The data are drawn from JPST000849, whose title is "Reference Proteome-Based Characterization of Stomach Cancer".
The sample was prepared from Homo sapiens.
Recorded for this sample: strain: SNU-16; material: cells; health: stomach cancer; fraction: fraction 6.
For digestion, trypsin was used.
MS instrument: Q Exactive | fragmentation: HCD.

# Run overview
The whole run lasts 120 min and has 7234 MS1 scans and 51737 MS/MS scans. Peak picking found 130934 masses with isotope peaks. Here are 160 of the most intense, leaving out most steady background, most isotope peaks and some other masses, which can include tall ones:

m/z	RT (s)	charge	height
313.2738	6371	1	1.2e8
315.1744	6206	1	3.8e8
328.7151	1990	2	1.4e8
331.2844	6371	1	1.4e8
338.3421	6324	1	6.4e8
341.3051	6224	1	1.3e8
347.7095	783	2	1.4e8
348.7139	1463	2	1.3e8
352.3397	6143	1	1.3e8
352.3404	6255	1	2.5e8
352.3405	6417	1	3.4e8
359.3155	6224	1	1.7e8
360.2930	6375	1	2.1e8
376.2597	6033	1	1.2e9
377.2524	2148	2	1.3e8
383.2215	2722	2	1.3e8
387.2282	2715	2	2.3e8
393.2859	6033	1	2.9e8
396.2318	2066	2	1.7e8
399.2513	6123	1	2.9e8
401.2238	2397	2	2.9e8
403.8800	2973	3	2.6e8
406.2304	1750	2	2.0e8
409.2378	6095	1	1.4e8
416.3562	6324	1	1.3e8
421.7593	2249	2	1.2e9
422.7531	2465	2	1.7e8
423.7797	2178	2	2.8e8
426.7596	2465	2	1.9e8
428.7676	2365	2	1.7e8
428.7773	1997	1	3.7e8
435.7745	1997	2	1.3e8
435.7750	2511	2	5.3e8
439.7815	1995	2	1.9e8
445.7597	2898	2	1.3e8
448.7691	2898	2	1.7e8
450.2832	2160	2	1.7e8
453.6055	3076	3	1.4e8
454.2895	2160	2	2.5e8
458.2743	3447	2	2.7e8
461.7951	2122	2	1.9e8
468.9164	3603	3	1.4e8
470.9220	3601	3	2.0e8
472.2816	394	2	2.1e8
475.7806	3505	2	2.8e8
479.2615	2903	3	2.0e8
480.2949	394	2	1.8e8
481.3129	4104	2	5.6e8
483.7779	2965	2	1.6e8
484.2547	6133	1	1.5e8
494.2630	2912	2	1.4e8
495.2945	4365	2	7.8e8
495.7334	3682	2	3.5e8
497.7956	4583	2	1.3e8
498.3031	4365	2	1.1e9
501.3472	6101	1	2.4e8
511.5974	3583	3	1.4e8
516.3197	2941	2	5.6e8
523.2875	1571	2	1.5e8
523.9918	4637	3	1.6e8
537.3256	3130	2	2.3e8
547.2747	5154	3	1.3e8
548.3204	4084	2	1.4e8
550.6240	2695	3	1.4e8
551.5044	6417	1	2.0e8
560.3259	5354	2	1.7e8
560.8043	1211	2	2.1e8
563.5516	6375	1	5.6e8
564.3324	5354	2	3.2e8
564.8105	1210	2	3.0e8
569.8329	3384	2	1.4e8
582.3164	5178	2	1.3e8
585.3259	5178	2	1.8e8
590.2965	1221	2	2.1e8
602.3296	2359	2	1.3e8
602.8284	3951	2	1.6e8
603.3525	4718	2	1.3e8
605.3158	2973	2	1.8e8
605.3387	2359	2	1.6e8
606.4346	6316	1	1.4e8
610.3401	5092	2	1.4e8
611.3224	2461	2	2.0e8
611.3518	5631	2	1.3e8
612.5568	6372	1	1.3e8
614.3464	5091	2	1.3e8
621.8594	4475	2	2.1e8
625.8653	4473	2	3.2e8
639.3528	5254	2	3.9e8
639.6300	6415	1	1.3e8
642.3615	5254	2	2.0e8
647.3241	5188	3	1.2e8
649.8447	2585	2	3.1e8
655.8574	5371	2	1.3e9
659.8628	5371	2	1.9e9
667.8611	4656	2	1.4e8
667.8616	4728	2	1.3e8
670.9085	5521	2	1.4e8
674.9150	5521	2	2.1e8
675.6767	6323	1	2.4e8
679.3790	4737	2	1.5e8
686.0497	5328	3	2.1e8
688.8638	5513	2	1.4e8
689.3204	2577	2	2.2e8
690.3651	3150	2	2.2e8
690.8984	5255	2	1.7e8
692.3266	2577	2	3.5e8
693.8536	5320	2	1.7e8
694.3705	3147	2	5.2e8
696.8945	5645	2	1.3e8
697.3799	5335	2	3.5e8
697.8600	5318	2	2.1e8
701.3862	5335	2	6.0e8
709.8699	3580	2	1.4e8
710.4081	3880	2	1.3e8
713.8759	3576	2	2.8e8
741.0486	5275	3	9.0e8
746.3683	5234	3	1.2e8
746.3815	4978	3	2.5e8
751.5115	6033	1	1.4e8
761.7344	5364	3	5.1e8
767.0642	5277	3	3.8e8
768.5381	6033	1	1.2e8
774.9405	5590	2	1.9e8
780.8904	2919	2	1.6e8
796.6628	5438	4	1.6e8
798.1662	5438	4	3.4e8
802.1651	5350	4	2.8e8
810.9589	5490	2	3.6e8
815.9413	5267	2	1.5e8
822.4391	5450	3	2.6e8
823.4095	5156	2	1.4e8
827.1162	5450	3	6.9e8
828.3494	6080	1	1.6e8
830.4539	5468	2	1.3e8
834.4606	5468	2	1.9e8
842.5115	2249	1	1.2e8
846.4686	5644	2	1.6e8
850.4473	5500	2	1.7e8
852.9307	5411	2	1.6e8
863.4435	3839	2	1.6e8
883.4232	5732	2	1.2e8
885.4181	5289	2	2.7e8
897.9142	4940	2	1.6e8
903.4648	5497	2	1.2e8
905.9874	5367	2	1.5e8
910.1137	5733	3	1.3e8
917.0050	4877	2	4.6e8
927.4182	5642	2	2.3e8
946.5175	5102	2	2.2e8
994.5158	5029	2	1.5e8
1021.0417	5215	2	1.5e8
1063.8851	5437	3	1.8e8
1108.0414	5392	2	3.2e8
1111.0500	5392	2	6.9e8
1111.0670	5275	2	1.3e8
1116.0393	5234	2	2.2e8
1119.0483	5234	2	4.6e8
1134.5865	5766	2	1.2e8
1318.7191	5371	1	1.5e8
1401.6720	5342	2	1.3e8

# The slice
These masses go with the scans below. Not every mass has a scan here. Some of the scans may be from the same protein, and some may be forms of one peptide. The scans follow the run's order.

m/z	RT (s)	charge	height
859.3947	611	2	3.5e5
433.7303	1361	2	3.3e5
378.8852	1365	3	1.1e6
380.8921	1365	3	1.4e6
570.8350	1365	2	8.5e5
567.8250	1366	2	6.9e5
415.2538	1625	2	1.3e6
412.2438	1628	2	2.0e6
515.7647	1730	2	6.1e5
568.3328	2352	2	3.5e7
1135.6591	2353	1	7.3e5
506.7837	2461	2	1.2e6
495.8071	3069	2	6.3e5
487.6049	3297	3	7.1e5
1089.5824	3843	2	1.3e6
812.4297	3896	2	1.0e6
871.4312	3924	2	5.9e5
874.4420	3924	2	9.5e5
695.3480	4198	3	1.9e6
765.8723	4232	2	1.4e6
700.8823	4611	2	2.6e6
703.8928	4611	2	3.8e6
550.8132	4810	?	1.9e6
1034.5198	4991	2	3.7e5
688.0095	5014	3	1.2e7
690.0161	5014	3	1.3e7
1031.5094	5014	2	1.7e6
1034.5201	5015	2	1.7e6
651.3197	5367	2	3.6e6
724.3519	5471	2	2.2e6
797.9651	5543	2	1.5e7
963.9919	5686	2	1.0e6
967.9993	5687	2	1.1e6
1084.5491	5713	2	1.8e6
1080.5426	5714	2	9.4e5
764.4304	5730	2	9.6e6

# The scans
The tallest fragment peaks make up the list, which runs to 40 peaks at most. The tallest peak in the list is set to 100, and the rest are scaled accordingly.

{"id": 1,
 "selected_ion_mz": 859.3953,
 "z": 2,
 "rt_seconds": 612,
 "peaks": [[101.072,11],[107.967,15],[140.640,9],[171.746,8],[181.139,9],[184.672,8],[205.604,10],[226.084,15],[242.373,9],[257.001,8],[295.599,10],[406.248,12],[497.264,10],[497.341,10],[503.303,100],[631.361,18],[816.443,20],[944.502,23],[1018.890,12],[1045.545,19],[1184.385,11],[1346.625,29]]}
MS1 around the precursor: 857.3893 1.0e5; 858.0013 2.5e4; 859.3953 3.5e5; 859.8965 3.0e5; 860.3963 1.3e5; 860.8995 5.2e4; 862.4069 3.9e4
Marked peaks: {"101.07": "immonium Q", "181.14": "y1", "226.08": "b2-H2O", "406.25": "y3", "503.30": "y4", "631.36": "y5", "816.44": "y7", "944.50": "y8", "1045.55": "y9", "1346.63": "y12"}
Assignment: ENQGDETQGQQPPQR(+6.02)
Certainty: 99%
Alternatives: nothing close

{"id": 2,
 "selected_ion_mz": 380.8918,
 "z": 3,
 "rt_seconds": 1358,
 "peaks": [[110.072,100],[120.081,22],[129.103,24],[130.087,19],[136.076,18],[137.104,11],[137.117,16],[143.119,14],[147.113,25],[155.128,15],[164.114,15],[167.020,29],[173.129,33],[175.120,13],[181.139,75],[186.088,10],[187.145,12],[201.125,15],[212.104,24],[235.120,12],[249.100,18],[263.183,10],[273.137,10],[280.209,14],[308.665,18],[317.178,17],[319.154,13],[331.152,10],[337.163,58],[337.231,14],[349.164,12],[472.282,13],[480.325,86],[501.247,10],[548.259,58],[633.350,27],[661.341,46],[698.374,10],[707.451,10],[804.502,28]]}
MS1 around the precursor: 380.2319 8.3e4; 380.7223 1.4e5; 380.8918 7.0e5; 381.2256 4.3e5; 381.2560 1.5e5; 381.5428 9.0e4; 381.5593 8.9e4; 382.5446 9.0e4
Marked peaks: {"110.07": "immonium H", "164.11": "y1-NH3", "173.13": "VT-CO internal", "181.14": "y1", "201.13": "VT internal", "212.10": "PN internal", "235.12": "HP internal", "263.18": "y2-NH3", "280.21": "y2", "319.15": "b3-H2O", "337.16": "b3", "349.16": "HPN internal", "480.33": "y4", "548.26": "b5", "633.35": "a6", "661.34": "b6", "707.45": "y6", "804.50": "y7"}
Assignment: AQHPNIVTVR(+6.02)
Certainty: 99%
Alternatives: nothing close

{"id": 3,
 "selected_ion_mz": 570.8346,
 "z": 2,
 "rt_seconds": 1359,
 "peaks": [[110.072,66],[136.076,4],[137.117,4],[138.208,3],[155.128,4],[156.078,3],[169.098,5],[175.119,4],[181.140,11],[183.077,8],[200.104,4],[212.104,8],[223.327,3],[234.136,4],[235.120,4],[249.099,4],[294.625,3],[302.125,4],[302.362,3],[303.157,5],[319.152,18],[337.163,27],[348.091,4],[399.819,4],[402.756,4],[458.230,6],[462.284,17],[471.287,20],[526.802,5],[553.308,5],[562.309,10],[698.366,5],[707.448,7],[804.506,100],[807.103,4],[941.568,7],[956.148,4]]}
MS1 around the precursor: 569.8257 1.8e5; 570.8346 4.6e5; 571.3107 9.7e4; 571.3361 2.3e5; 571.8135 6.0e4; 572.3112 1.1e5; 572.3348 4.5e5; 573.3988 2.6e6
The same neutral mass as scan 2, in a different charge state and at about the same time. Recurring here: scan 2's b3, y1, y6 and y7.
Marked peaks: {"110.07": "immonium H", "181.14": "y1", "183.08": "b2-NH3", "200.10": "b2", "212.10": "PN internal", "235.12": "HP internal", "319.15": "b3-H2O", "337.16": "b3", "402.76": "y7^2+", "462.28": "y8-H2O^2+", "471.29": "y8^2+", "526.80": "y9-NH3^2+", "707.45": "y6", "804.51": "y7", "941.57": "y8"}
Assignment: AQHPNIVTVR(+6.02)
Certainty: 70%
Alternatives: nothing close

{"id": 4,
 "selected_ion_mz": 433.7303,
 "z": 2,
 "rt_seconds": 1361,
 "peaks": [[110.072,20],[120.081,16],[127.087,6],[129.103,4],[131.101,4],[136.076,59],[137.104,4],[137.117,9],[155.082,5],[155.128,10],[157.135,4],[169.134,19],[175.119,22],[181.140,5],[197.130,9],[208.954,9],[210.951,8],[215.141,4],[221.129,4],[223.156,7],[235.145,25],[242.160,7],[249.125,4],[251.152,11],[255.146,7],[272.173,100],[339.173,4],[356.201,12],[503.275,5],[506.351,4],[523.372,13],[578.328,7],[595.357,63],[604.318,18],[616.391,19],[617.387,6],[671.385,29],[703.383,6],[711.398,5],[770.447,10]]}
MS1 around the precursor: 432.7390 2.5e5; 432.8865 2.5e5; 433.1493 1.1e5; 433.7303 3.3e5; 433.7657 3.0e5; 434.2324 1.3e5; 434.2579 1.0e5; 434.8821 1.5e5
Marked peaks: {"120.08": "immonium F", "136.08": "immonium Y", "137.12": "y1-H2O", "155.13": "y1", "235.15": "a2", "242.16": "y2", "339.17": "y3-NH3", "356.20": "y3", "503.28": "y4", "604.32": "y5", "703.38": "y6"}
Assignment: YVTFNSK(+8.01)
Certainty: 98%
Alternatives: nothing close

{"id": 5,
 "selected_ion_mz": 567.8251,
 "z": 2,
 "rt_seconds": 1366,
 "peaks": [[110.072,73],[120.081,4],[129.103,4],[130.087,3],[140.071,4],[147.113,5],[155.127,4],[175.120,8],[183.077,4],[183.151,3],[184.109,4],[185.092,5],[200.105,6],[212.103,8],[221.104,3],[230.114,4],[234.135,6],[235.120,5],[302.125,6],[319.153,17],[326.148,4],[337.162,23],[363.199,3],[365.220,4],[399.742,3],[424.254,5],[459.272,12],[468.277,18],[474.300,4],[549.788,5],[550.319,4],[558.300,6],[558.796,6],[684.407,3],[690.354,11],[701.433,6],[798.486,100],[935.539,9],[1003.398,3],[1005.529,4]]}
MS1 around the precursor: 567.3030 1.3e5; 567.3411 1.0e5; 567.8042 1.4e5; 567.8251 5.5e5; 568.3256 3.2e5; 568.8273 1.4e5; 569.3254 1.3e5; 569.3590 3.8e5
Compared with scan 2, this peptide measures about 6.02 Da lighter. Shared peaks include scan 2's b3. Moved by the same mass: scan 2's y1 to 175.12, y4 to 474.30, y6 to 701.43, y7 to 798.49.
Marked peaks: {"110.07": "immonium H", "175.12": "y1", "183.08": "b2-NH3", "184.11": "PN-CO internal", "200.11": "b2", "212.10": "PN internal", "235.12": "HP internal", "319.15": "b3-H2O", "337.16": "b3", "399.74": "y7^2+", "424.25": "PNIV internal", "459.27": "y8-H2O^2+", "468.28": "y8^2+", "474.30": "y4", "684.41": "y6-NH3", "701.43": "y6", "798.49": "y7", "935.54": "y8"}
Assignment: AQHPNIVTVR
Certainty: 99%
Alternatives: nothing close

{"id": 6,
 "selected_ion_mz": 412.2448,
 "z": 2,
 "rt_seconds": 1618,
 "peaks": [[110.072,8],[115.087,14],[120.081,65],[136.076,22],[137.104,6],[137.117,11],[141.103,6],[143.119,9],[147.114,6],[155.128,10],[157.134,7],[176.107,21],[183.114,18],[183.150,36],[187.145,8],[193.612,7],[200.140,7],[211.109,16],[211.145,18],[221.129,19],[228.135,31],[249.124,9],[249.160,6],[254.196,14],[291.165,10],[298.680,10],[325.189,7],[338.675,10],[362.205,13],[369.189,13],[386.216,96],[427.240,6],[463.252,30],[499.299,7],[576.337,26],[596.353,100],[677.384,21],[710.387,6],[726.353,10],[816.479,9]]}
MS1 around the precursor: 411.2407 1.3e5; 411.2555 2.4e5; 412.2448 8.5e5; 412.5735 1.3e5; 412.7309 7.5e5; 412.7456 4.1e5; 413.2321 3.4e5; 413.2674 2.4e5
Marked peaks: {"183.15": "PL-CO internal", "193.61": "y4^2+", "200.14": "a2", "211.11": "b2-NH3", "211.15": "PL internal", "228.14": "b2", "298.68": "y6^2+", "325.19": "b3", "369.19": "y4-NH3", "386.22": "y4", "499.30": "y5", "596.35": "y6"}
Assignment: INPLPGGR
Certainty: 98%
Alternatives: nothing close
Apparently also in the isolation window: FTITAGSK (2+, m/z 412.73): y1 147.11, b2 249.12, y3 291.17, y4 362.21, y5 463.25, y6 576.34, y7 677.38

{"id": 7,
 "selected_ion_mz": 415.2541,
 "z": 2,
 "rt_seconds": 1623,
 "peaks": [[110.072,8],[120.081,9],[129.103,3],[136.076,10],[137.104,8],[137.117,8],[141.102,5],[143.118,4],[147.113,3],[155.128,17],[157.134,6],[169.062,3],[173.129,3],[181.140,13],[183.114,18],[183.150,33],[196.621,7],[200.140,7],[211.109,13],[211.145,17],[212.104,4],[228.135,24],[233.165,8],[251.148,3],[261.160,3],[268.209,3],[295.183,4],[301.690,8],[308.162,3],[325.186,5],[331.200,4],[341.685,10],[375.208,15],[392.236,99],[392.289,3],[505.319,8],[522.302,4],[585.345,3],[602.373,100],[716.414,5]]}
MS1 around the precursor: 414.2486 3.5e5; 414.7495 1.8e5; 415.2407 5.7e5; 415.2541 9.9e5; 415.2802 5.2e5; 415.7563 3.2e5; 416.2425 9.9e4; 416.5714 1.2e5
Relative to scan 6, this peptide measures about 6.02 Da heavier. Recurring here: scan 6's b2 and b3. Moved by the same mass, divided by the ion's charge: scan 6's y4 to 392.24, y4^2+ to 196.62, y5 to 505.32, y6 to 602.37, y6^2+ to 301.69.
Marked peaks: {"181.14": "y1", "183.15": "PL-CO internal", "196.62": "y4^2+", "200.14": "a2", "211.11": "b2-NH3", "211.15": "PL internal", "212.10": "NP internal", "228.14": "b2", "295.18": "y3", "301.69": "y6^2+", "308.16": "b3-NH3", "325.19": "b3", "375.21": "y4-NH3", "392.24": "y4", "505.32": "y5", "585.35": "y6-NH3", "602.37": "y6", "716.41": "y7"}
Assignment: INPLPGGR(+6.02)
Certainty: 99%
Alternatives: nothing close

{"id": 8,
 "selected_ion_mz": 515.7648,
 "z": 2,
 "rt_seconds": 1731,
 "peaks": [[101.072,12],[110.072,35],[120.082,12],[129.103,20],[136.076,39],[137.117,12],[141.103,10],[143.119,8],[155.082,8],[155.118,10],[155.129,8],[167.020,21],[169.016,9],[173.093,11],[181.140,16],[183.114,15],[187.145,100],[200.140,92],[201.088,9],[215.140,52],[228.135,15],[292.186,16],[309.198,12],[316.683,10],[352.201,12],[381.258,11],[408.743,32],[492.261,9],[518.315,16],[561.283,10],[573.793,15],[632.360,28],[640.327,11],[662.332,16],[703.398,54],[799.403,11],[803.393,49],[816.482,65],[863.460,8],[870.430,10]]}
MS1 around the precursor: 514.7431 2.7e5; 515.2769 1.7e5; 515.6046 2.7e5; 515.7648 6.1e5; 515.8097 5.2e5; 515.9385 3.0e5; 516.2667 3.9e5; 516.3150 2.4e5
Marked peaks: {"110.07": "immonium H", "120.08": "immonium F", "136.08": "immonium Y", "137.12": "y1-H2O", "155.13": "y1", "200.14": "a2", "228.14": "b2", "292.19": "y2", "640.33": "y5", "803.39": "y6"}
Assignment: NIYNSFHK(+8.01)
Certainty: 60%
Alternatives: nothing close

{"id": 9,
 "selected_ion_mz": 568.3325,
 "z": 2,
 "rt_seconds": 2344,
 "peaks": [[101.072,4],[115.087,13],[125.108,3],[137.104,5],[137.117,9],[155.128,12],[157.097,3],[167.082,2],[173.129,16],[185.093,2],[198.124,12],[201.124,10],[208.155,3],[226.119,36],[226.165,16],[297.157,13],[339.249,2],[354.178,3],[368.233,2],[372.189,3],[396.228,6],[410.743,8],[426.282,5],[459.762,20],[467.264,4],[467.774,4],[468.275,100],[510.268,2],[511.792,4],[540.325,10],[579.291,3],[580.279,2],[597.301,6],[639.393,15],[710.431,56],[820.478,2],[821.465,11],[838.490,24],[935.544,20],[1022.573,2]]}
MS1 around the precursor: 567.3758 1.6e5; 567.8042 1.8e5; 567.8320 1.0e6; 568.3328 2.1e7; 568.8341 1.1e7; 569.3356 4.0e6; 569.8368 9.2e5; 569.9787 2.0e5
Marked peaks: {"101.07": "immonium Q", "137.12": "y1-H2O", "155.13": "y1", "157.10": "SP-CO internal", "167.08": "SP-H2O internal", "173.13": "a2", "185.09": "SP internal", "198.12": "PQ-CO internal", "201.12": "b2", "208.16": "y2-H2O", "226.12": "PQ internal", "226.17": "y2", "297.16": "PQA internal", "339.25": "y3", "372.19": "AVNS internal", "396.23": "PQAV internal", "410.74": "y8-H2O^2+", "426.28": "y4", "459.76": "y9-NH3^2+", "468.28": "y9^2+", "510.27": "PQAVN internal", "511.79": "y10^2+", "540.33": "y5", "597.30": "PQAVNS internal", "639.39": "y6", "710.43": "y7", "820.48": "y8-H2O", "821.47": "y8-NH3", "838.49": "y8", "935.54": "y9", "1022.57": "y10"}
Assignment: LSPQAVNSIAK(+8.01)
Certainty: 99%
Alternatives: nothing close

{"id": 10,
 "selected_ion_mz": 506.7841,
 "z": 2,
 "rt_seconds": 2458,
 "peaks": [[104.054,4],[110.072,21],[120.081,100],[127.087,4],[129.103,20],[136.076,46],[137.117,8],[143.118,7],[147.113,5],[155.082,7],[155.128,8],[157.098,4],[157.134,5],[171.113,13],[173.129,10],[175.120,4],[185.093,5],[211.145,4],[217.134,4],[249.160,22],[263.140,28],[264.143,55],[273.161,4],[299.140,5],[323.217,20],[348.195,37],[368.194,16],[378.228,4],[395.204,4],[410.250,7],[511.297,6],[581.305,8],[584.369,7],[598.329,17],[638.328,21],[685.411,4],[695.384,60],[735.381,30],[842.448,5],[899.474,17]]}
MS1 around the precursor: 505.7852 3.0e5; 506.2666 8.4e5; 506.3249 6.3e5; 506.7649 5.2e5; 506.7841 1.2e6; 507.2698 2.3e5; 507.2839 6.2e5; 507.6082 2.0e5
Marked peaks: {"120.08": "immonium F", "137.12": "y1-H2O", "143.12": "a2", "155.13": "y1", "157.10": "PS-CO internal", "171.11": "b2", "185.09": "PS internal", "323.22": "y3", "348.20": "y7^2+", "410.25": "y4", "511.30": "y5", "581.31": "y6-NH3", "598.33": "y6", "695.38": "y7", "842.45": "y8", "899.47": "y9"}
Assignment: IGFPSTSPAK(+8.01)
Certainty: 99%
Alternatives: nothing close

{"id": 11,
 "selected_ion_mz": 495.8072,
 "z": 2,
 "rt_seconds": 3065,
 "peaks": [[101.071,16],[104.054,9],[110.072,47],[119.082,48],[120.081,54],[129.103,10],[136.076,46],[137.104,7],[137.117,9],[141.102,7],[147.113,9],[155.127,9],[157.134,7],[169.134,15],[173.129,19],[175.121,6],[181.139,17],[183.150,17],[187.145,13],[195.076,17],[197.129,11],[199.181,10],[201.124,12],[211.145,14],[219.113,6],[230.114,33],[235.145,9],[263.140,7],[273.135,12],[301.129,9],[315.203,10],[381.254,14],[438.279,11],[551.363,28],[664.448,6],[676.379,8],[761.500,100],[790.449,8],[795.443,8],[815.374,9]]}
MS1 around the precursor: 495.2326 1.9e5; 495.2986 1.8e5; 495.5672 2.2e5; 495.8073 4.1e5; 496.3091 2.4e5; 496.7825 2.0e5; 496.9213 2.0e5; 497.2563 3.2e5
Marked peaks: {"101.07": "immonium Q", "181.14": "y1", "230.11": "b2", "381.25": "y3", "438.28": "y4", "551.36": "y5", "664.45": "y6", "761.50": "y7"}
Assignment: TQPLLGSIR(+6.02)
Certainty: 99%
Alternatives: nothing close

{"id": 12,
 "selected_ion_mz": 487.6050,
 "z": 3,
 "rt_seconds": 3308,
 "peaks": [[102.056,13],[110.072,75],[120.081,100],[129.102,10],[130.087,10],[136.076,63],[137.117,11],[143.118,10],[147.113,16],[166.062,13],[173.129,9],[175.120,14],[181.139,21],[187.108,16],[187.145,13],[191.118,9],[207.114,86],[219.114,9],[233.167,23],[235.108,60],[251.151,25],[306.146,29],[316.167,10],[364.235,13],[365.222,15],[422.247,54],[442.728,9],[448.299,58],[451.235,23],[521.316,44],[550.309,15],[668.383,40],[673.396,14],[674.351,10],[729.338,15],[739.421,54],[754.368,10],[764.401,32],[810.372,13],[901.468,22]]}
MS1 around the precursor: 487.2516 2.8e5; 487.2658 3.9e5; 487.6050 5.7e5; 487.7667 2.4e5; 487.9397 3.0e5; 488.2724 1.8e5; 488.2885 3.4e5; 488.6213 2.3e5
Marked peaks: {"110.07": "immonium H", "120.08": "immonium F", "181.14": "y1", "233.17": "a2", "448.30": "y4", "451.24": "y8^2+", "764.40": "y7", "901.47": "y8"}
Assignment: IFSVIHSNDPVAR(+6.02)
Certainty: 80%
Alternatives: nothing close

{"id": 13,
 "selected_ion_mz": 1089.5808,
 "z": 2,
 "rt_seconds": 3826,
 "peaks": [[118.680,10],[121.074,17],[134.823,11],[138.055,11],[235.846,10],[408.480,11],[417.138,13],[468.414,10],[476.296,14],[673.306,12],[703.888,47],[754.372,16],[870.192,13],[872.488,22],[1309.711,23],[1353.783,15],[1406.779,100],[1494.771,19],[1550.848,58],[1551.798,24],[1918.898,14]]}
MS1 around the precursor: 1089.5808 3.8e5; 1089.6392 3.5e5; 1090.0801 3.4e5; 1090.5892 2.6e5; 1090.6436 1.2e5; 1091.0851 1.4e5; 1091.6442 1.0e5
Marked peaks: {"476.30": "y4", "703.89": "y14^2+", "754.37": "b9-H2O", "872.49": "y8", "1309.71": "y13", "1406.78": "y14", "1550.85": "y16"}
Assignment: GSLAEAVGSPPPAATPTPTPPTR(+6.02)
Certainty: 60%
Alternatives: nothing close

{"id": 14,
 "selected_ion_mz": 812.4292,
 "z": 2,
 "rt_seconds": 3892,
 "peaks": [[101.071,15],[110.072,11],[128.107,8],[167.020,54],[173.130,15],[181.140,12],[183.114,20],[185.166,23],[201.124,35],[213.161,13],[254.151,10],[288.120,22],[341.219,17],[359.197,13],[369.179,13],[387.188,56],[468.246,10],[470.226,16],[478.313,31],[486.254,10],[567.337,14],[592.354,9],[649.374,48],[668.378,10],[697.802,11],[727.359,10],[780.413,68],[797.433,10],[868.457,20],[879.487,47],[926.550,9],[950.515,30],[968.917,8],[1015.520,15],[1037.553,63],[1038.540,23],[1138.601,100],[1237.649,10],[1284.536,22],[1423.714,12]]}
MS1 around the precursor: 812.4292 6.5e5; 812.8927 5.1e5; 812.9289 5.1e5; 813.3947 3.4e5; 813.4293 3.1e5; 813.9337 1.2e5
Marked peaks: {"173.13": "a2", "181.14": "y1", "183.11": "b2-H2O", "201.12": "b2", "254.15": "b3-H2O", "288.12": "TAD internal", "369.18": "b4-H2O", "387.19": "b4", "468.25": "b5-H2O", "478.31": "y4", "486.25": "b5", "592.35": "y5", "649.37": "y6", "727.36": "b8-H2O", "780.41": "y7", "879.49": "y8", "950.52": "y9", "1037.55": "y10", "1138.60": "y11", "1237.65": "y12", "1423.71": "y14"}
Assignment: VTADVTSAVMGNPVTR(+6.02)
Certainty: 99%
Alternatives: nothing close

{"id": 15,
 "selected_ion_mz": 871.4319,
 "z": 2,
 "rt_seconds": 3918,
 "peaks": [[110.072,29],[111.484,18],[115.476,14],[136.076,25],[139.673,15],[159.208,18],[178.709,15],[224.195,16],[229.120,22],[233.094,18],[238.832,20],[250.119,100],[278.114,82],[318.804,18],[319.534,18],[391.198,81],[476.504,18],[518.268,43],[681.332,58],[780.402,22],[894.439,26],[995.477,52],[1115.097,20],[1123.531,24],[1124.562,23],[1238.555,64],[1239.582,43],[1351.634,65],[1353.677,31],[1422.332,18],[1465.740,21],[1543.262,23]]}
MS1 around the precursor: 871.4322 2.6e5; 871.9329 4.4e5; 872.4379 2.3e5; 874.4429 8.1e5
Marked peaks: {"136.08": "immonium Y", "229.12": "LD internal", "250.12": "a2", "278.11": "b2", "391.20": "b3", "518.27": "y5", "681.33": "y6", "780.40": "y7", "894.44": "y8", "995.48": "y9", "1123.53": "y10", "1238.56": "y11", "1351.63": "y12"}
Assignment: NYILDQTNVYGSAQR
Certainty: 99%
Alternatives: nothing close

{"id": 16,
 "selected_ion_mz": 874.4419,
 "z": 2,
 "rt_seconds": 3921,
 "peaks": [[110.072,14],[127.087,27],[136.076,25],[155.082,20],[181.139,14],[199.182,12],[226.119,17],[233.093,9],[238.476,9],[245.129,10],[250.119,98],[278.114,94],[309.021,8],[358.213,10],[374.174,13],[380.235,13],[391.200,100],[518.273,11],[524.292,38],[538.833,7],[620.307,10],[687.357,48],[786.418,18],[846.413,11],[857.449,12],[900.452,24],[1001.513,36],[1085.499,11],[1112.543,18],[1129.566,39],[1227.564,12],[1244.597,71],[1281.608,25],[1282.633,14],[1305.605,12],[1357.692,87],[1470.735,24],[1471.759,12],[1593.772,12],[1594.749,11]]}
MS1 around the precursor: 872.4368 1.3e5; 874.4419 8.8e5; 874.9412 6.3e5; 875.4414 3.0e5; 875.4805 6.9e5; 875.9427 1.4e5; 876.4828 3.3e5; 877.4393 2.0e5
Compared with scan 15, this peptide measures about 6.02 Da heavier. Recurring here: that scan's b2 and b3. Shifted by that mass: scan 15's y5 to 524.29, y6 to 687.36, y7 to 786.42, y8 to 900.45, y9 to 1001.51.
Marked peaks: {"136.08": "immonium Y", "181.14": "y1", "250.12": "a2", "278.11": "b2", "374.17": "b3-NH3", "380.24": "y3", "391.20": "b3", "524.29": "y5", "687.36": "y6", "786.42": "y7", "900.45": "y8", "1001.51": "y9", "1112.54": "y10-NH3", "1129.57": "y10", "1227.56": "y11-NH3", "1244.60": "y11", "1281.61": "b11", "1357.69": "y12", "1470.74": "y13"}
Assignment: NYILDQTNVYGSAQR(+6.02)
Certainty: 99%
Alternatives: nothing close

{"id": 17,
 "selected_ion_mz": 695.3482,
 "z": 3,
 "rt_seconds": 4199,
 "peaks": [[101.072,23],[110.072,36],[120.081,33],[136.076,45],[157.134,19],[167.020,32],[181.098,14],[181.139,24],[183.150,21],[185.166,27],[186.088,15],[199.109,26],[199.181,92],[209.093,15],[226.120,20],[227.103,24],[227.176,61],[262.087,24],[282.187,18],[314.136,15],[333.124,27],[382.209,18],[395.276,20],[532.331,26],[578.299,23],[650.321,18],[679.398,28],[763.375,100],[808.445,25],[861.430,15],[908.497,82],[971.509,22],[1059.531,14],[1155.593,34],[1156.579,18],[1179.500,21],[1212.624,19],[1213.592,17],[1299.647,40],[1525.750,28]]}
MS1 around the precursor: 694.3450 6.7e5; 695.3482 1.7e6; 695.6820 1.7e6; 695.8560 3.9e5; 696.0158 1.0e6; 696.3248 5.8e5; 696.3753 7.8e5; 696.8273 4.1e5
Marked peaks: {"110.07": "immonium H", "120.08": "immonium F", "136.08": "immonium Y", "181.14": "y1", "186.09": "AN internal", "199.11": "PE-CO internal", "199.18": "a2", "209.09": "PE-H2O internal", "227.10": "PE internal", "227.18": "b2", "262.09": "NM(+15.99) internal", "282.19": "y2", "314.14": "PES internal", "333.12": "ANM(+15.99) internal", "395.28": "y3", "532.33": "y4", "578.30": "y9^2+", "650.32": "y11^2+", "679.40": "y5", "763.38": "y13^2+", "808.45": "y6", "971.51": "y7", "1155.59": "y9", "1212.62": "y10", "1299.65": "y11", "1525.75": "y13"}
Assignment: LIANM(+15.99)PESGPSYEFHLTR(+6.02)
Certainty: 99%
Alternatives: nothing close

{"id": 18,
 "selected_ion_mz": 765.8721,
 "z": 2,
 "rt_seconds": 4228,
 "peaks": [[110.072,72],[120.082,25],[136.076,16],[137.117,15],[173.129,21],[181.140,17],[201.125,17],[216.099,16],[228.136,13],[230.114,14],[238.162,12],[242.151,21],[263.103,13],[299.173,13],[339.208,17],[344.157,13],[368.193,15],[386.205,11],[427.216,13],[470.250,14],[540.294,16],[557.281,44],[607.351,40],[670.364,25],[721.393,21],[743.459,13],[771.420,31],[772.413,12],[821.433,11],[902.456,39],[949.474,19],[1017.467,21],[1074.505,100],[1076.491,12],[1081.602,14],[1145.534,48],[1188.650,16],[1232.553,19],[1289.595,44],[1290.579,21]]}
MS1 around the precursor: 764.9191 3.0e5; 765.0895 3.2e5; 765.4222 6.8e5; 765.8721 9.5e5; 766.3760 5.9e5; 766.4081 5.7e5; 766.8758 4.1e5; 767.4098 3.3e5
Marked peaks: {"173.13": "LS-CO internal", "181.14": "y1", "201.13": "LS internal", "216.10": "GSA internal", "228.14": "GLG internal", "238.16": "y2", "242.15": "b3", "299.17": "b4", "339.21": "y3", "368.19": "b5-H2O", "386.21": "b5", "470.25": "y4", "557.28": "y5", "670.36": "y6", "771.42": "y7", "902.46": "y8", "1074.51": "y10", "1145.53": "y11", "1289.60": "y13"}
Assignment: AGLGSAGDMTLSMTGR(+6.02)
Certainty: 99%
Alternatives: nothing close

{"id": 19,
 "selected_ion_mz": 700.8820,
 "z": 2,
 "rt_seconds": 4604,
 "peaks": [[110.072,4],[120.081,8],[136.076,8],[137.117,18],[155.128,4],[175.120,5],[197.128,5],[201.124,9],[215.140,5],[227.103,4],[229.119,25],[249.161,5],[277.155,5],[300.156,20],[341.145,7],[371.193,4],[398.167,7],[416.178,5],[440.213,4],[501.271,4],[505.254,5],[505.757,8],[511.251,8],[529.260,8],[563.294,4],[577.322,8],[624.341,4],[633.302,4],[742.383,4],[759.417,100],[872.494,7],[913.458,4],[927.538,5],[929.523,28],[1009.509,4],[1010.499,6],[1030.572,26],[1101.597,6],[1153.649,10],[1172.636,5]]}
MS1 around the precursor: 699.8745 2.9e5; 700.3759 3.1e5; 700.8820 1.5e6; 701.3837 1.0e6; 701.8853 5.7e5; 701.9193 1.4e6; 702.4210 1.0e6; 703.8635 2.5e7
Marked peaks: {"175.12": "y1", "197.13": "PV internal", "201.12": "a2", "229.12": "b2", "300.16": "b3", "371.19": "b4", "501.27": "a6", "511.25": "b6-H2O", "529.26": "b6", "563.29": "y4", "624.34": "b7-H2O", "742.38": "y6-NH3", "759.42": "y6", "872.49": "y7", "929.52": "y8", "1030.57": "y9", "1101.60": "y10", "1172.64": "y11"}
Assignment: IDAATGIPVTTWR
Certainty: 99%
Alternatives: nothing close

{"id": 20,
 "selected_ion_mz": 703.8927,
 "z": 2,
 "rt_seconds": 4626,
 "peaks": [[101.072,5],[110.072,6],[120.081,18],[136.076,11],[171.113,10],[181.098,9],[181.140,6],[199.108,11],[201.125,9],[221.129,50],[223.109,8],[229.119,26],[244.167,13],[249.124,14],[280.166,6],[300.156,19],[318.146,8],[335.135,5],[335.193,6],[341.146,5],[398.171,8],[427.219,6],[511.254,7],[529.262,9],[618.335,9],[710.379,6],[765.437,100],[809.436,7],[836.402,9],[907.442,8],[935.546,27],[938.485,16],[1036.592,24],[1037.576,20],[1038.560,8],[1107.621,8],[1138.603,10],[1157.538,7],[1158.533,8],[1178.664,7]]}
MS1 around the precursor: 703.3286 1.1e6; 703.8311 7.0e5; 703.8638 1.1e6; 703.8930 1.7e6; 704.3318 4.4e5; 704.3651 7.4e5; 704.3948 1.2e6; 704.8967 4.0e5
Relative to scan 19, this peptide measures about 6.02 Da heavier. Shared peaks include that scan's b2, b3 and b6. Shifted by that mass: that scan's y1 to 181.14, y6 to 765.44, y8 to 935.55, y9 to 1036.59, y10 to 1107.62.
Marked peaks: {"171.11": "GI internal", "181.14": "y1", "201.13": "a2", "229.12": "b2", "300.16": "b3", "511.25": "b6-H2O", "529.26": "b6", "765.44": "y6", "935.55": "y8", "1036.59": "y9", "1107.62": "y10", "1178.66": "y11"}
Assignment: IDAATGIPVTTWR(+6.02)
Certainty: 99%
Alternatives: nothing close

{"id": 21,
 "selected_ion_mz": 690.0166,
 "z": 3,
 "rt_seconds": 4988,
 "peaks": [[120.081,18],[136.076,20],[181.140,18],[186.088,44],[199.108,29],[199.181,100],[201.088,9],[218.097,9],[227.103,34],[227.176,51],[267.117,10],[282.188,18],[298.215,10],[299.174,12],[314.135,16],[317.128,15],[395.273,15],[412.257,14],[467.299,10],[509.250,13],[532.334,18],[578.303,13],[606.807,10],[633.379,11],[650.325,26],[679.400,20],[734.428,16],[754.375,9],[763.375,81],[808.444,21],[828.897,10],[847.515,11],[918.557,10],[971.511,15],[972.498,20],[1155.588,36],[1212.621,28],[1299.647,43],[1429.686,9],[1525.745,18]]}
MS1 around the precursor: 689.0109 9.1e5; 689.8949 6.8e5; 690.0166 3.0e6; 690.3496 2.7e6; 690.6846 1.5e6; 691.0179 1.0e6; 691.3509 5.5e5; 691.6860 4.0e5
Relative to scan 17, this peptide measures about 15.99 Da lighter. Recurring here: that scan's y7, y9, y9^2+, y10, y11, y11^2+, y13 and y13^2+.
Marked peaks: {"120.08": "immonium F", "136.08": "immonium Y", "181.14": "y1", "186.09": "AN internal", "199.11": "PE-CO internal", "199.18": "a2", "227.10": "PE internal", "227.18": "b2", "282.19": "y2", "298.22": "b3", "299.17": "IAN internal", "314.14": "PES internal", "317.13": "ANM internal", "395.27": "y3", "412.26": "b4", "532.33": "y4", "578.30": "y9^2+", "606.81": "y10^2+", "650.33": "y11^2+", "679.40": "y5", "754.38": "y13-H2O^2+", "763.38": "y13^2+", "808.44": "y6", "828.90": "y14^2+", "971.51": "y7", "1155.59": "y9", "1212.62": "y10", "1299.65": "y11", "1525.75": "y13"}
Assignment: LIANMPESGPSYEFHLTR(+6.02)
Certainty: 99%
Alternatives: nothing close

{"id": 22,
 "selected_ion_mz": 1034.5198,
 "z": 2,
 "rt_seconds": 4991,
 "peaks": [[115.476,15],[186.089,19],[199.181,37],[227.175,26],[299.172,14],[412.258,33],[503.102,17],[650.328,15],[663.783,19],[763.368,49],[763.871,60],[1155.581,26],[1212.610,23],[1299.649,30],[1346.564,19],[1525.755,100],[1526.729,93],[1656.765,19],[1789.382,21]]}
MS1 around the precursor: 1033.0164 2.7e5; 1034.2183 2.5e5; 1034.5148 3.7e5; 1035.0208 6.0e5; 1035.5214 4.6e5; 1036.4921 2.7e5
The same neutral mass as scan 21, at another charge and at about the same time. Recurring here: scan 21's b2, b4, y9, y10, y11, y11^2+, y13 and y13^2+.
Marked peaks: {"186.09": "AN internal", "199.18": "a2", "227.18": "b2", "299.17": "IAN internal", "412.26": "b4", "650.33": "y11^2+", "763.37": "y13^2+", "763.87": "y13^2+ iso1", "1155.58": "y9", "1212.61": "y10", "1299.65": "y11", "1525.76": "y13", "1656.77": "y14"}
Assignment: LIANMPESGPSYEFHLTR(+6.02)
Certainty: 90%
Alternatives: nothing close

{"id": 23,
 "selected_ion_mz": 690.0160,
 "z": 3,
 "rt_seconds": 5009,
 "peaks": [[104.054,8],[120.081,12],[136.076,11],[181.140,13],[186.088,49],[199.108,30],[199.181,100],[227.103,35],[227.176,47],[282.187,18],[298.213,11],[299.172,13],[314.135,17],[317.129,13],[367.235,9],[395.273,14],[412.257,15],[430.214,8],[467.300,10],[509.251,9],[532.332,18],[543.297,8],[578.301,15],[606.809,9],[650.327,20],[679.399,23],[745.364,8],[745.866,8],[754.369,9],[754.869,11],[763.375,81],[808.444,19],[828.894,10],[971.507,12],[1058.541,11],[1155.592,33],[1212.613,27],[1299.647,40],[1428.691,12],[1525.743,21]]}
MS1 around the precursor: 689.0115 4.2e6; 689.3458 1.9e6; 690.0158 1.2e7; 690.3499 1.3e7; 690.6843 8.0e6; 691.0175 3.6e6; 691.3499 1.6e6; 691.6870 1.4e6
The same neutral mass as scan 22, at another charge and at about the same time. The peaks in common include scan 22's b2, b4, y9, y10, y11, y11^2+, y13 and y13^2+.
Marked peaks: {"104.05": "immonium M", "120.08": "immonium F", "136.08": "immonium Y", "181.14": "y1", "186.09": "AN internal", "199.11": "PE-CO internal", "199.18": "a2", "227.10": "PE internal", "227.18": "b2", "282.19": "y2", "298.21": "b3", "299.17": "IAN internal", "314.14": "PES internal", "317.13": "ANM internal", "395.27": "y3", "412.26": "b4", "430.21": "IANM internal", "532.33": "y4", "543.30": "b5", "578.30": "y9^2+", "606.81": "y10^2+", "650.33": "y11^2+", "679.40": "y5", "754.37": "y13-H2O^2+", "754.87": "y13-NH3^2+", "763.38": "y13^2+", "808.44": "y6", "828.89": "y14^2+", "971.51": "y7", "1058.54": "y8", "1155.59": "y9", "1212.61": "y10", "1299.65": "y11", "1428.69": "y12", "1525.74": "y13"}
Assignment: LIANMPESGPSYEFHLTR(+6.02)
Certainty: 99%
Alternatives: nothing close

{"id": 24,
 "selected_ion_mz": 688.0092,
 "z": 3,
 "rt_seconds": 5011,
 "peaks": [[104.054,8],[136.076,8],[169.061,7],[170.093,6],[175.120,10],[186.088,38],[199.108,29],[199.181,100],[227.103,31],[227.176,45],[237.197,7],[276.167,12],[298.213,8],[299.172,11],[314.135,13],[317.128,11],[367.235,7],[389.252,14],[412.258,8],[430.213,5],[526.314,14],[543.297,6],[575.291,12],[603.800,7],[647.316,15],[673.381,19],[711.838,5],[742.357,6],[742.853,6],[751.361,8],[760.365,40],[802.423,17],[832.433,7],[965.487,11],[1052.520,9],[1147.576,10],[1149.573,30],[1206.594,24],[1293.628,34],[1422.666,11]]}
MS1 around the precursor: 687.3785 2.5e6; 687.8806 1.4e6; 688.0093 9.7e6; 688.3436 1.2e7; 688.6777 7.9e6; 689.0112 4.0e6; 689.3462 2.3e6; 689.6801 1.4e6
Compared with scan 22, the neutral mass is about 6.02 Da lighter. The peaks in common include that scan's b2 and b4. Shifted by that mass, divided by the ion's charge: that scan's y9 to 1149.57, y10 to 1206.59, y11 to 1293.63, y11^2+ to 647.32, y13^2+ to 760.37.
Marked peaks: {"104.05": "immonium M", "136.08": "immonium Y", "175.12": "y1", "186.09": "AN internal", "199.11": "PE-CO internal", "199.18": "a2", "227.10": "PE internal", "227.18": "b2", "276.17": "y2", "298.21": "b3", "299.17": "IAN internal", "314.14": "PES internal", "317.13": "ANM internal", "389.25": "y3", "412.26": "b4", "430.21": "IANM internal", "526.31": "y4", "543.30": "b5", "575.29": "y9^2+", "603.80": "y10^2+", "647.32": "y11^2+", "673.38": "y5", "711.84": "y12^2+", "751.36": "y13-H2O^2+", "760.37": "y13^2+", "802.42": "y6", "965.49": "y7", "1052.52": "y8", "1149.57": "y9", "1206.59": "y10", "1293.63": "y11", "1422.67": "y12"}
Assignment: LIANMPESGPSYEFHLTR
Certainty: 99%
Alternatives: nothing close

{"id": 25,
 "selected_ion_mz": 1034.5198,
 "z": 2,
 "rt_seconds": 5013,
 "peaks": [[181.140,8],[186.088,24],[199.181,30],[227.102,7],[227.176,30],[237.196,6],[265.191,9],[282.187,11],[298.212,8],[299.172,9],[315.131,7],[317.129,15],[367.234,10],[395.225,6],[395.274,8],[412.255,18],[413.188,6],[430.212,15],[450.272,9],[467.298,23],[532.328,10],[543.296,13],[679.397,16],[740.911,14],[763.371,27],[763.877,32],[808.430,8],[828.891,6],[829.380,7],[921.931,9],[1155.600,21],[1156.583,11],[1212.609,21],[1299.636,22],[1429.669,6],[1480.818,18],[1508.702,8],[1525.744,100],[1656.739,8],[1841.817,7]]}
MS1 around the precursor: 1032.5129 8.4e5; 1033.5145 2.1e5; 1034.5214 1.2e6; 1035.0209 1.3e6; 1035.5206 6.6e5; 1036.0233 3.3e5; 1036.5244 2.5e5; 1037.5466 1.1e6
The same precursor as scan 22 and at about the same time. Recurring here: that scan's b2, b4, y9, y10, y11, y13 and y13^2+.
Marked peaks: {"181.14": "y1", "186.09": "AN internal", "199.18": "a2", "227.10": "PE internal", "227.18": "b2", "282.19": "y2", "298.21": "b3", "299.17": "IAN internal", "317.13": "ANM internal", "395.23": "b4-NH3", "395.27": "y3", "412.26": "b4", "430.21": "IANM internal", "532.33": "y4", "543.30": "b5", "679.40": "y5", "763.37": "y13^2+", "763.88": "y13^2+ iso1", "808.43": "y6", "828.89": "y14^2+", "1155.60": "y9", "1212.61": "y10", "1299.64": "y11", "1508.70": "y13-NH3", "1525.74": "y13", "1656.74": "b15-NH3"}
Assignment: LIANMPESGPSYEFHLTR(+6.02)
Certainty: 99%
Alternatives: nothing close

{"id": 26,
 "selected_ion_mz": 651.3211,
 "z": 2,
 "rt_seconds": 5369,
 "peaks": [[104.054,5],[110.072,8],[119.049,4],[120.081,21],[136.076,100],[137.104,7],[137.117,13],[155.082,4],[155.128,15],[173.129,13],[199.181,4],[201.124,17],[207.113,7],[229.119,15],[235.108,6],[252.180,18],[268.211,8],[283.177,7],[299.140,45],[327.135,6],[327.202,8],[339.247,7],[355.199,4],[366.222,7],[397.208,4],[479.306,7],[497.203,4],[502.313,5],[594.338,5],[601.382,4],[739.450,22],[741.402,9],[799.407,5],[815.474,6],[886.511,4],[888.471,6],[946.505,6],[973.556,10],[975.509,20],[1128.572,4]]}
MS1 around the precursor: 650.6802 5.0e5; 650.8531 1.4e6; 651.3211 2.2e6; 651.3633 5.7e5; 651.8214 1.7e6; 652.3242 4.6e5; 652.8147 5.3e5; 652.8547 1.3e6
Marked peaks: {"120.08": "immonium F", "136.08": "immonium Y", "137.12": "y1-H2O", "155.13": "y1", "201.12": "DL-CO internal", "207.11": "SF-CO internal", "229.12": "DL internal", "235.11": "SF internal", "252.18": "y2", "299.14": "a2", "327.14": "b2", "366.22": "y3", "479.31": "y4", "497.20": "SFFD internal", "594.34": "y5", "741.40": "y6", "888.47": "y7", "975.51": "y8"}
Assignment: YYSFFDLNPK(+8.01)
Certainty: 99%
Alternatives: nothing close

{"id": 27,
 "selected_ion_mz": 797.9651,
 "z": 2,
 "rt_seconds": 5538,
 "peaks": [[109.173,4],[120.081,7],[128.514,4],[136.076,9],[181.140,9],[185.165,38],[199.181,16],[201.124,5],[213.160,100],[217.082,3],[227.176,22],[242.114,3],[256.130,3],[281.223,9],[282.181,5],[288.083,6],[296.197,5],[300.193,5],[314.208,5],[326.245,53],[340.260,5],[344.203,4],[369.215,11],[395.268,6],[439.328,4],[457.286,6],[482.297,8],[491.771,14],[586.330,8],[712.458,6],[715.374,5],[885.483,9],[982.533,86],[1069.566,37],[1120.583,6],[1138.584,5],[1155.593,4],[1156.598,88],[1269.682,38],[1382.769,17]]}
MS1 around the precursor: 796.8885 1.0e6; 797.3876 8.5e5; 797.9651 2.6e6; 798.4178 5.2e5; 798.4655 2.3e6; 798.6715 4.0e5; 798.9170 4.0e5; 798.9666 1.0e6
Marked peaks: {"136.08": "immonium Y", "181.14": "y1", "185.17": "a2", "199.18": "LL-CO internal", "201.12": "LS internal", "213.16": "b2", "227.18": "LL internal", "242.11": "SPG internal", "296.20": "LLS-H2O internal", "314.21": "LLS internal", "326.25": "b3", "340.26": "LLL internal", "344.20": "y2", "439.33": "b4", "457.29": "y3", "491.77": "y8^2+", "586.33": "y4", "715.37": "y5", "885.48": "y7", "982.53": "y8", "1069.57": "y9", "1138.58": "y10-H2O", "1156.60": "y10", "1269.68": "y11", "1382.77": "y12"}
Assignment: VLLLSSPGLEELYR(+6.02)
Certainty: 99%
Alternatives: nothing close

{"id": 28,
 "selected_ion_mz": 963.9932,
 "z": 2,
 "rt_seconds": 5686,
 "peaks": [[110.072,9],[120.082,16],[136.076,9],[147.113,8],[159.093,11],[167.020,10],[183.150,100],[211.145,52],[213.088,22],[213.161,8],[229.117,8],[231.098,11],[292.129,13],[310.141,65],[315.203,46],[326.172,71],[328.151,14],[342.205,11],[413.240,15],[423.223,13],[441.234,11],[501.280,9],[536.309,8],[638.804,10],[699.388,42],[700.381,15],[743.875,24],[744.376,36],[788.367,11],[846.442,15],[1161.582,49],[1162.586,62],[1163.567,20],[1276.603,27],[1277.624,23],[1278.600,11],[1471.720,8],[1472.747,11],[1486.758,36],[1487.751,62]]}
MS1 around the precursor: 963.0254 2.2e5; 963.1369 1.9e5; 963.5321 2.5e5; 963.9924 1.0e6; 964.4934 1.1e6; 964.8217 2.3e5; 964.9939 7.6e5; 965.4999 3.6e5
Marked peaks: {"120.08": "immonium F", "147.11": "y1", "159.09": "immonium W", "183.15": "PL-CO internal", "211.15": "PL internal", "213.09": "b2-H2O", "229.12": "ID internal", "231.10": "b2", "310.14": "b3-H2O", "315.20": "y3", "326.17": "PID internal", "328.15": "b3", "413.24": "a4", "423.22": "b4-H2O", "441.23": "b4", "501.28": "y4", "536.31": "PLPID internal", "638.80": "y11^2+", "699.39": "y6", "743.88": "y13^2+", "744.38": "y13^2+ iso1", "846.44": "y7", "1161.58": "y10", "1162.59": "y10 iso1", "1276.60": "y11", "1486.76": "y13", "1487.75": "y13 iso1"}
Assignment: ETPLPIDPSMFPTWPAK
Certainty: 99%
Alternatives: nothing close

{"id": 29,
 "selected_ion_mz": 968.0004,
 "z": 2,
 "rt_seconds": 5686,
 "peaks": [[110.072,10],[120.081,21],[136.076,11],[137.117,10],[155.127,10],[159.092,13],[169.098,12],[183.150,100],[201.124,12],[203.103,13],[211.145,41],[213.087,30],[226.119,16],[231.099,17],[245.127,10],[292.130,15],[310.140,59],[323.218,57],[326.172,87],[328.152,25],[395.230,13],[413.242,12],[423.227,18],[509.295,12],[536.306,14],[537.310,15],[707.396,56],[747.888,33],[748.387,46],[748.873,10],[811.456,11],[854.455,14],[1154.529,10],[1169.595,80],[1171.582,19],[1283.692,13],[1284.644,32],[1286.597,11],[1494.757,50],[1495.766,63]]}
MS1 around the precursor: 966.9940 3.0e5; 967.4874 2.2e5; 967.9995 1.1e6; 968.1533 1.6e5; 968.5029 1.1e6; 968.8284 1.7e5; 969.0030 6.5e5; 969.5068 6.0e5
Compared with scan 28, this peptide measures about 8.01 Da heavier. Recurring here: scan 28's b2 and b3. Shifted by that mass: scan 28's y1 to 155.13, y3 to 323.22, y4 to 509.30, y6 to 707.40, y10 to 1169.60.
Marked peaks: {"120.08": "immonium F", "137.12": "y1-H2O", "155.13": "y1", "159.09": "immonium W", "169.10": "PA internal", "183.15": "PL-CO internal", "203.10": "a2", "211.15": "PL internal", "213.09": "b2-H2O", "231.10": "b2", "245.13": "FP internal", "310.14": "b3-H2O", "323.22": "y3", "326.17": "PID internal", "328.15": "b3", "423.23": "b4-H2O", "509.30": "y4", "536.31": "PLPID internal", "707.40": "y6", "747.89": "y13^2+", "748.39": "b7-H2O", "1169.60": "y10", "1494.76": "y13", "1495.77": "y13 iso1"}
Assignment: ETPLPIDPSMFPTWPAK(+8.01)
Certainty: 99%
Alternatives: nothing close

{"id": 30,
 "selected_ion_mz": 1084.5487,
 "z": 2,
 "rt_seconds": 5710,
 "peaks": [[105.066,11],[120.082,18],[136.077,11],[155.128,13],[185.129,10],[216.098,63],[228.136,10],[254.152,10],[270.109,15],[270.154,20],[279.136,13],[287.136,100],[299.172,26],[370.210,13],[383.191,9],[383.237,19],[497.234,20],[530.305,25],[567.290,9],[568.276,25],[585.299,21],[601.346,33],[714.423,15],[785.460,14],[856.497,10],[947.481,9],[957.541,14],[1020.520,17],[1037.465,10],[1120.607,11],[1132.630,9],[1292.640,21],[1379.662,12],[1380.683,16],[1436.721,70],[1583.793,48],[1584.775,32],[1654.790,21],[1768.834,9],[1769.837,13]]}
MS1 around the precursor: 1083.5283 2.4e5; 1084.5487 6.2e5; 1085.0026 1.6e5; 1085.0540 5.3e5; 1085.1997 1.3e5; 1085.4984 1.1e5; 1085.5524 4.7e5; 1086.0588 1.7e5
Marked peaks: {"120.08": "immonium F", "136.08": "immonium Y", "155.13": "y1", "185.13": "AL internal", "216.10": "b2", "228.14": "LN internal", "270.11": "b3-NH3", "270.15": "y2", "287.14": "b3", "299.17": "ALN internal", "370.21": "ALNA internal", "383.19": "b4-NH3", "383.24": "y3", "497.23": "b5-NH3", "530.31": "y4", "567.29": "b6-H2O", "568.28": "b6-NH3", "585.30": "b6", "601.35": "y5", "714.42": "y6", "785.46": "y7", "856.50": "y8", "957.54": "y9", "1120.61": "y10", "1292.64": "y12", "1436.72": "y14", "1583.79": "y15", "1654.79": "y16", "1768.83": "y17", "1769.84": "y17 iso1"}
Assignment: SQALNAFGSGDYTAAIAFLDK(+8.01)
Certainty: 99%
Alternatives: nothing close

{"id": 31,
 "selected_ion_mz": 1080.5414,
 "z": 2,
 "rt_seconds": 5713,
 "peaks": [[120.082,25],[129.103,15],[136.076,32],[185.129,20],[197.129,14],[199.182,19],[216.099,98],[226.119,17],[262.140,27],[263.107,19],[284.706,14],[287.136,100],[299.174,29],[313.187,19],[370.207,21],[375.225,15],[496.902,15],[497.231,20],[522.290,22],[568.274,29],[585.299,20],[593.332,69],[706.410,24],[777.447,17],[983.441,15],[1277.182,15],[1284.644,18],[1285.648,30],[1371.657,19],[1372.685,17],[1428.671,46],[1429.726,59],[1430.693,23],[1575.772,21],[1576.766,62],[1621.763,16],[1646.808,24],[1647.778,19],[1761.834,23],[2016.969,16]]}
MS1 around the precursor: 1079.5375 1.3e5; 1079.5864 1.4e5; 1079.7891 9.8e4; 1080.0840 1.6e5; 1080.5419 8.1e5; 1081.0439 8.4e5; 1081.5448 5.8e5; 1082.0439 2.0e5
Against scan 30, this peptide measures about 8.01 Da lighter. Recurring here: that scan's b2, b3 and b6. Moved by the same mass: scan 30's y2 to 262.14, y3 to 375.23, y4 to 522.29, y5 to 593.33, y6 to 706.41.
Marked peaks: {"120.08": "immonium F", "129.10": "y1-H2O", "136.08": "immonium Y", "185.13": "AL internal", "216.10": "b2", "262.14": "y2", "287.14": "b3", "299.17": "ALN internal", "313.19": "QAL internal", "370.21": "ALNA internal", "375.23": "y3", "497.23": "b5-NH3", "522.29": "y4", "568.27": "b6-NH3", "585.30": "b6", "593.33": "y5", "706.41": "y6", "777.45": "y7", "1284.64": "y12", "1371.66": "y13", "1575.77": "y15", "1621.76": "b17-NH3", "1646.81": "y16"}
Assignment: SQALNAFGSGDYTAAIAFLDK
Certainty: 99%
Alternatives: nothing close

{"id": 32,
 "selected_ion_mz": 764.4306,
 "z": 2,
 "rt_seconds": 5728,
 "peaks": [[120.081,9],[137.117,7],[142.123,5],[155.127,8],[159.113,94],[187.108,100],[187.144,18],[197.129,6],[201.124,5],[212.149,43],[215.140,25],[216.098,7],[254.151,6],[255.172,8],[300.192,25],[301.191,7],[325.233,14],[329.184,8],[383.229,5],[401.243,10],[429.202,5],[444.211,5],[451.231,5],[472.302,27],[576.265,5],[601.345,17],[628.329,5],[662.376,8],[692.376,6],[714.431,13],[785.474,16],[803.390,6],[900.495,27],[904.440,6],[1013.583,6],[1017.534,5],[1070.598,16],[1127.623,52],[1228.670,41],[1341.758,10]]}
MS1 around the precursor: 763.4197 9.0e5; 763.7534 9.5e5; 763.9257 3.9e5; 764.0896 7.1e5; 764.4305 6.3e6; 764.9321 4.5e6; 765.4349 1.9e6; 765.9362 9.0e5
Marked peaks: {"120.08": "immonium F", "137.12": "y1-H2O", "155.13": "y1", "159.11": "a2", "187.11": "b2", "187.14": "LT-CO internal", "197.13": "LT-H2O internal", "212.15": "y2", "215.14": "LT internal", "216.10": "TGG internal", "300.19": "b3", "325.23": "y3", "329.18": "LTGG internal", "383.23": "b4-H2O", "401.24": "b4", "429.20": "DALE internal", "472.30": "y4", "601.35": "y5", "662.38": "y13-H2O^2+", "714.43": "y6", "785.47": "y7", "900.50": "y8", "1013.58": "y9", "1070.60": "y10", "1127.62": "y11", "1228.67": "y12", "1341.76": "y13"}
Assignment: SVLTGGLDALEFIGK(+8.01)
Certainty: 99%
Alternatives: nothing close

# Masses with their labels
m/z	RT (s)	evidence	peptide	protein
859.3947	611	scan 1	ENQGDETQGQQPPQR(+6.02)	YBX1
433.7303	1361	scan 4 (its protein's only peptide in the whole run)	YVTFNSK(+8.01)	SLC38A1 (rests on one peptide)
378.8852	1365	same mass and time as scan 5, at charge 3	AQHPNIVTVR	CDK11B (or a close relative)
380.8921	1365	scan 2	AQHPNIVTVR(+6.02)	CDK11B (or a close relative)
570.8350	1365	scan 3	AQHPNIVTVR(+6.02) (uncertain)	CDK11B (or a close relative), if the peptide is right
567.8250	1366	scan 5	AQHPNIVTVR	CDK11B (or a close relative)
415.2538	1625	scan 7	INPLPGGR(+6.02)	CCAR2
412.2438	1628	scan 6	INPLPGGR	CCAR2
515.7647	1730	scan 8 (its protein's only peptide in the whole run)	NIYNSFHK(+8.01) (uncertain)	SNX8, if the peptide is right (rests on one peptide)
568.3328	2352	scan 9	LSPQAVNSIAK(+8.01)	SRI
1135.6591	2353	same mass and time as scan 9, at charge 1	LSPQAVNSIAK(+8.01)	SRI
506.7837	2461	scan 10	IGFPSTSPAK(+8.01)	CLIP2
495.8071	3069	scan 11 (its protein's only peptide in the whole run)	TQPLLGSIR(+6.02)	ADAM15 (rests on one peptide)
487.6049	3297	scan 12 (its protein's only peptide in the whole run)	IFSVIHSNDPVAR(+6.02) (uncertain)	INTS7, if the peptide is right (rests on one peptide)
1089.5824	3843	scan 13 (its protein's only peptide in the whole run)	GSLAEAVGSPPPAATPTPTPPTR(+6.02) (uncertain)	EPN1, if the peptide is right (rests on one peptide)
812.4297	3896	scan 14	VTADVTSAVMGNPVTR(+6.02)	SCYL2
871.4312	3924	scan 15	NYILDQTNVYGSAQR	HNRNPUL1
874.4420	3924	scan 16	NYILDQTNVYGSAQR(+6.02)	HNRNPUL1
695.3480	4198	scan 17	LIANM(+15.99)PESGPSYEFHLTR(+6.02)	ERO1A
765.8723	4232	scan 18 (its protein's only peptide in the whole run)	AGLGSAGDMTLSMTGR(+6.02)	CCDC9 (rests on one peptide)
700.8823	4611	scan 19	IDAATGIPVTTWR	FERMT1
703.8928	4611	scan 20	IDAATGIPVTTWR(+6.02)	FERMT1
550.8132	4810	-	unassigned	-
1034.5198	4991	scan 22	LIANMPESGPSYEFHLTR(+6.02)	ERO1A
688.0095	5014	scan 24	LIANMPESGPSYEFHLTR	ERO1A
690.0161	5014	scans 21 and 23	LIANMPESGPSYEFHLTR(+6.02)	ERO1A
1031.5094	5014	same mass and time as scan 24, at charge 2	LIANMPESGPSYEFHLTR	ERO1A
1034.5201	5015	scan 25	LIANMPESGPSYEFHLTR(+6.02)	ERO1A
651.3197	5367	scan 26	YYSFFDLNPK(+8.01)	FERMT1 (or a close relative)
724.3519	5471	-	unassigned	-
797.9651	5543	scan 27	VLLLSSPGLEELYR(+6.02)	CCAR2
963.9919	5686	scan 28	ETPLPIDPSMFPTWPAK	CDK11B (or a close relative)
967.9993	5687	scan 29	ETPLPIDPSMFPTWPAK(+8.01)	CDK11B (or a close relative)
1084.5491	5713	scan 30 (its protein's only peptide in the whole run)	SQALNAFGSGDYTAAIAFLDK(+8.01)	DNAJC3 (rests on one peptide)
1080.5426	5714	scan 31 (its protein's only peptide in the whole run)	SQALNAFGSGDYTAAIAFLDK	DNAJC3 (rests on one peptide)
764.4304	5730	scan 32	SVLTGGLDALEFIGK(+8.01)	FAM114A1

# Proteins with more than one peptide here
- Scans 2, 5, 28 and 29: 2 peptides of Cyclin-dependent kinase 11B (CDK11B, P21127). These scans cover residues 492-501 and 725-741 of its 795 residues. Each could also come from a close relative. Scan 3 may belong here too.
- Scans 6, 7 and 27: 2 peptides of Cell cycle and apoptosis regulator protein 2 (CCAR2, Q8N163). These scans cover residues 9-16 and 310-323 of its 923 residues.
- Scans 19, 20 and 26: 2 peptides of Fermitin family homolog 1 (FERMT1, Q9BQL6). These scans cover residues 274-283 and 593-605 of its 677 residues. 1 of the peptides could also come from a close relative.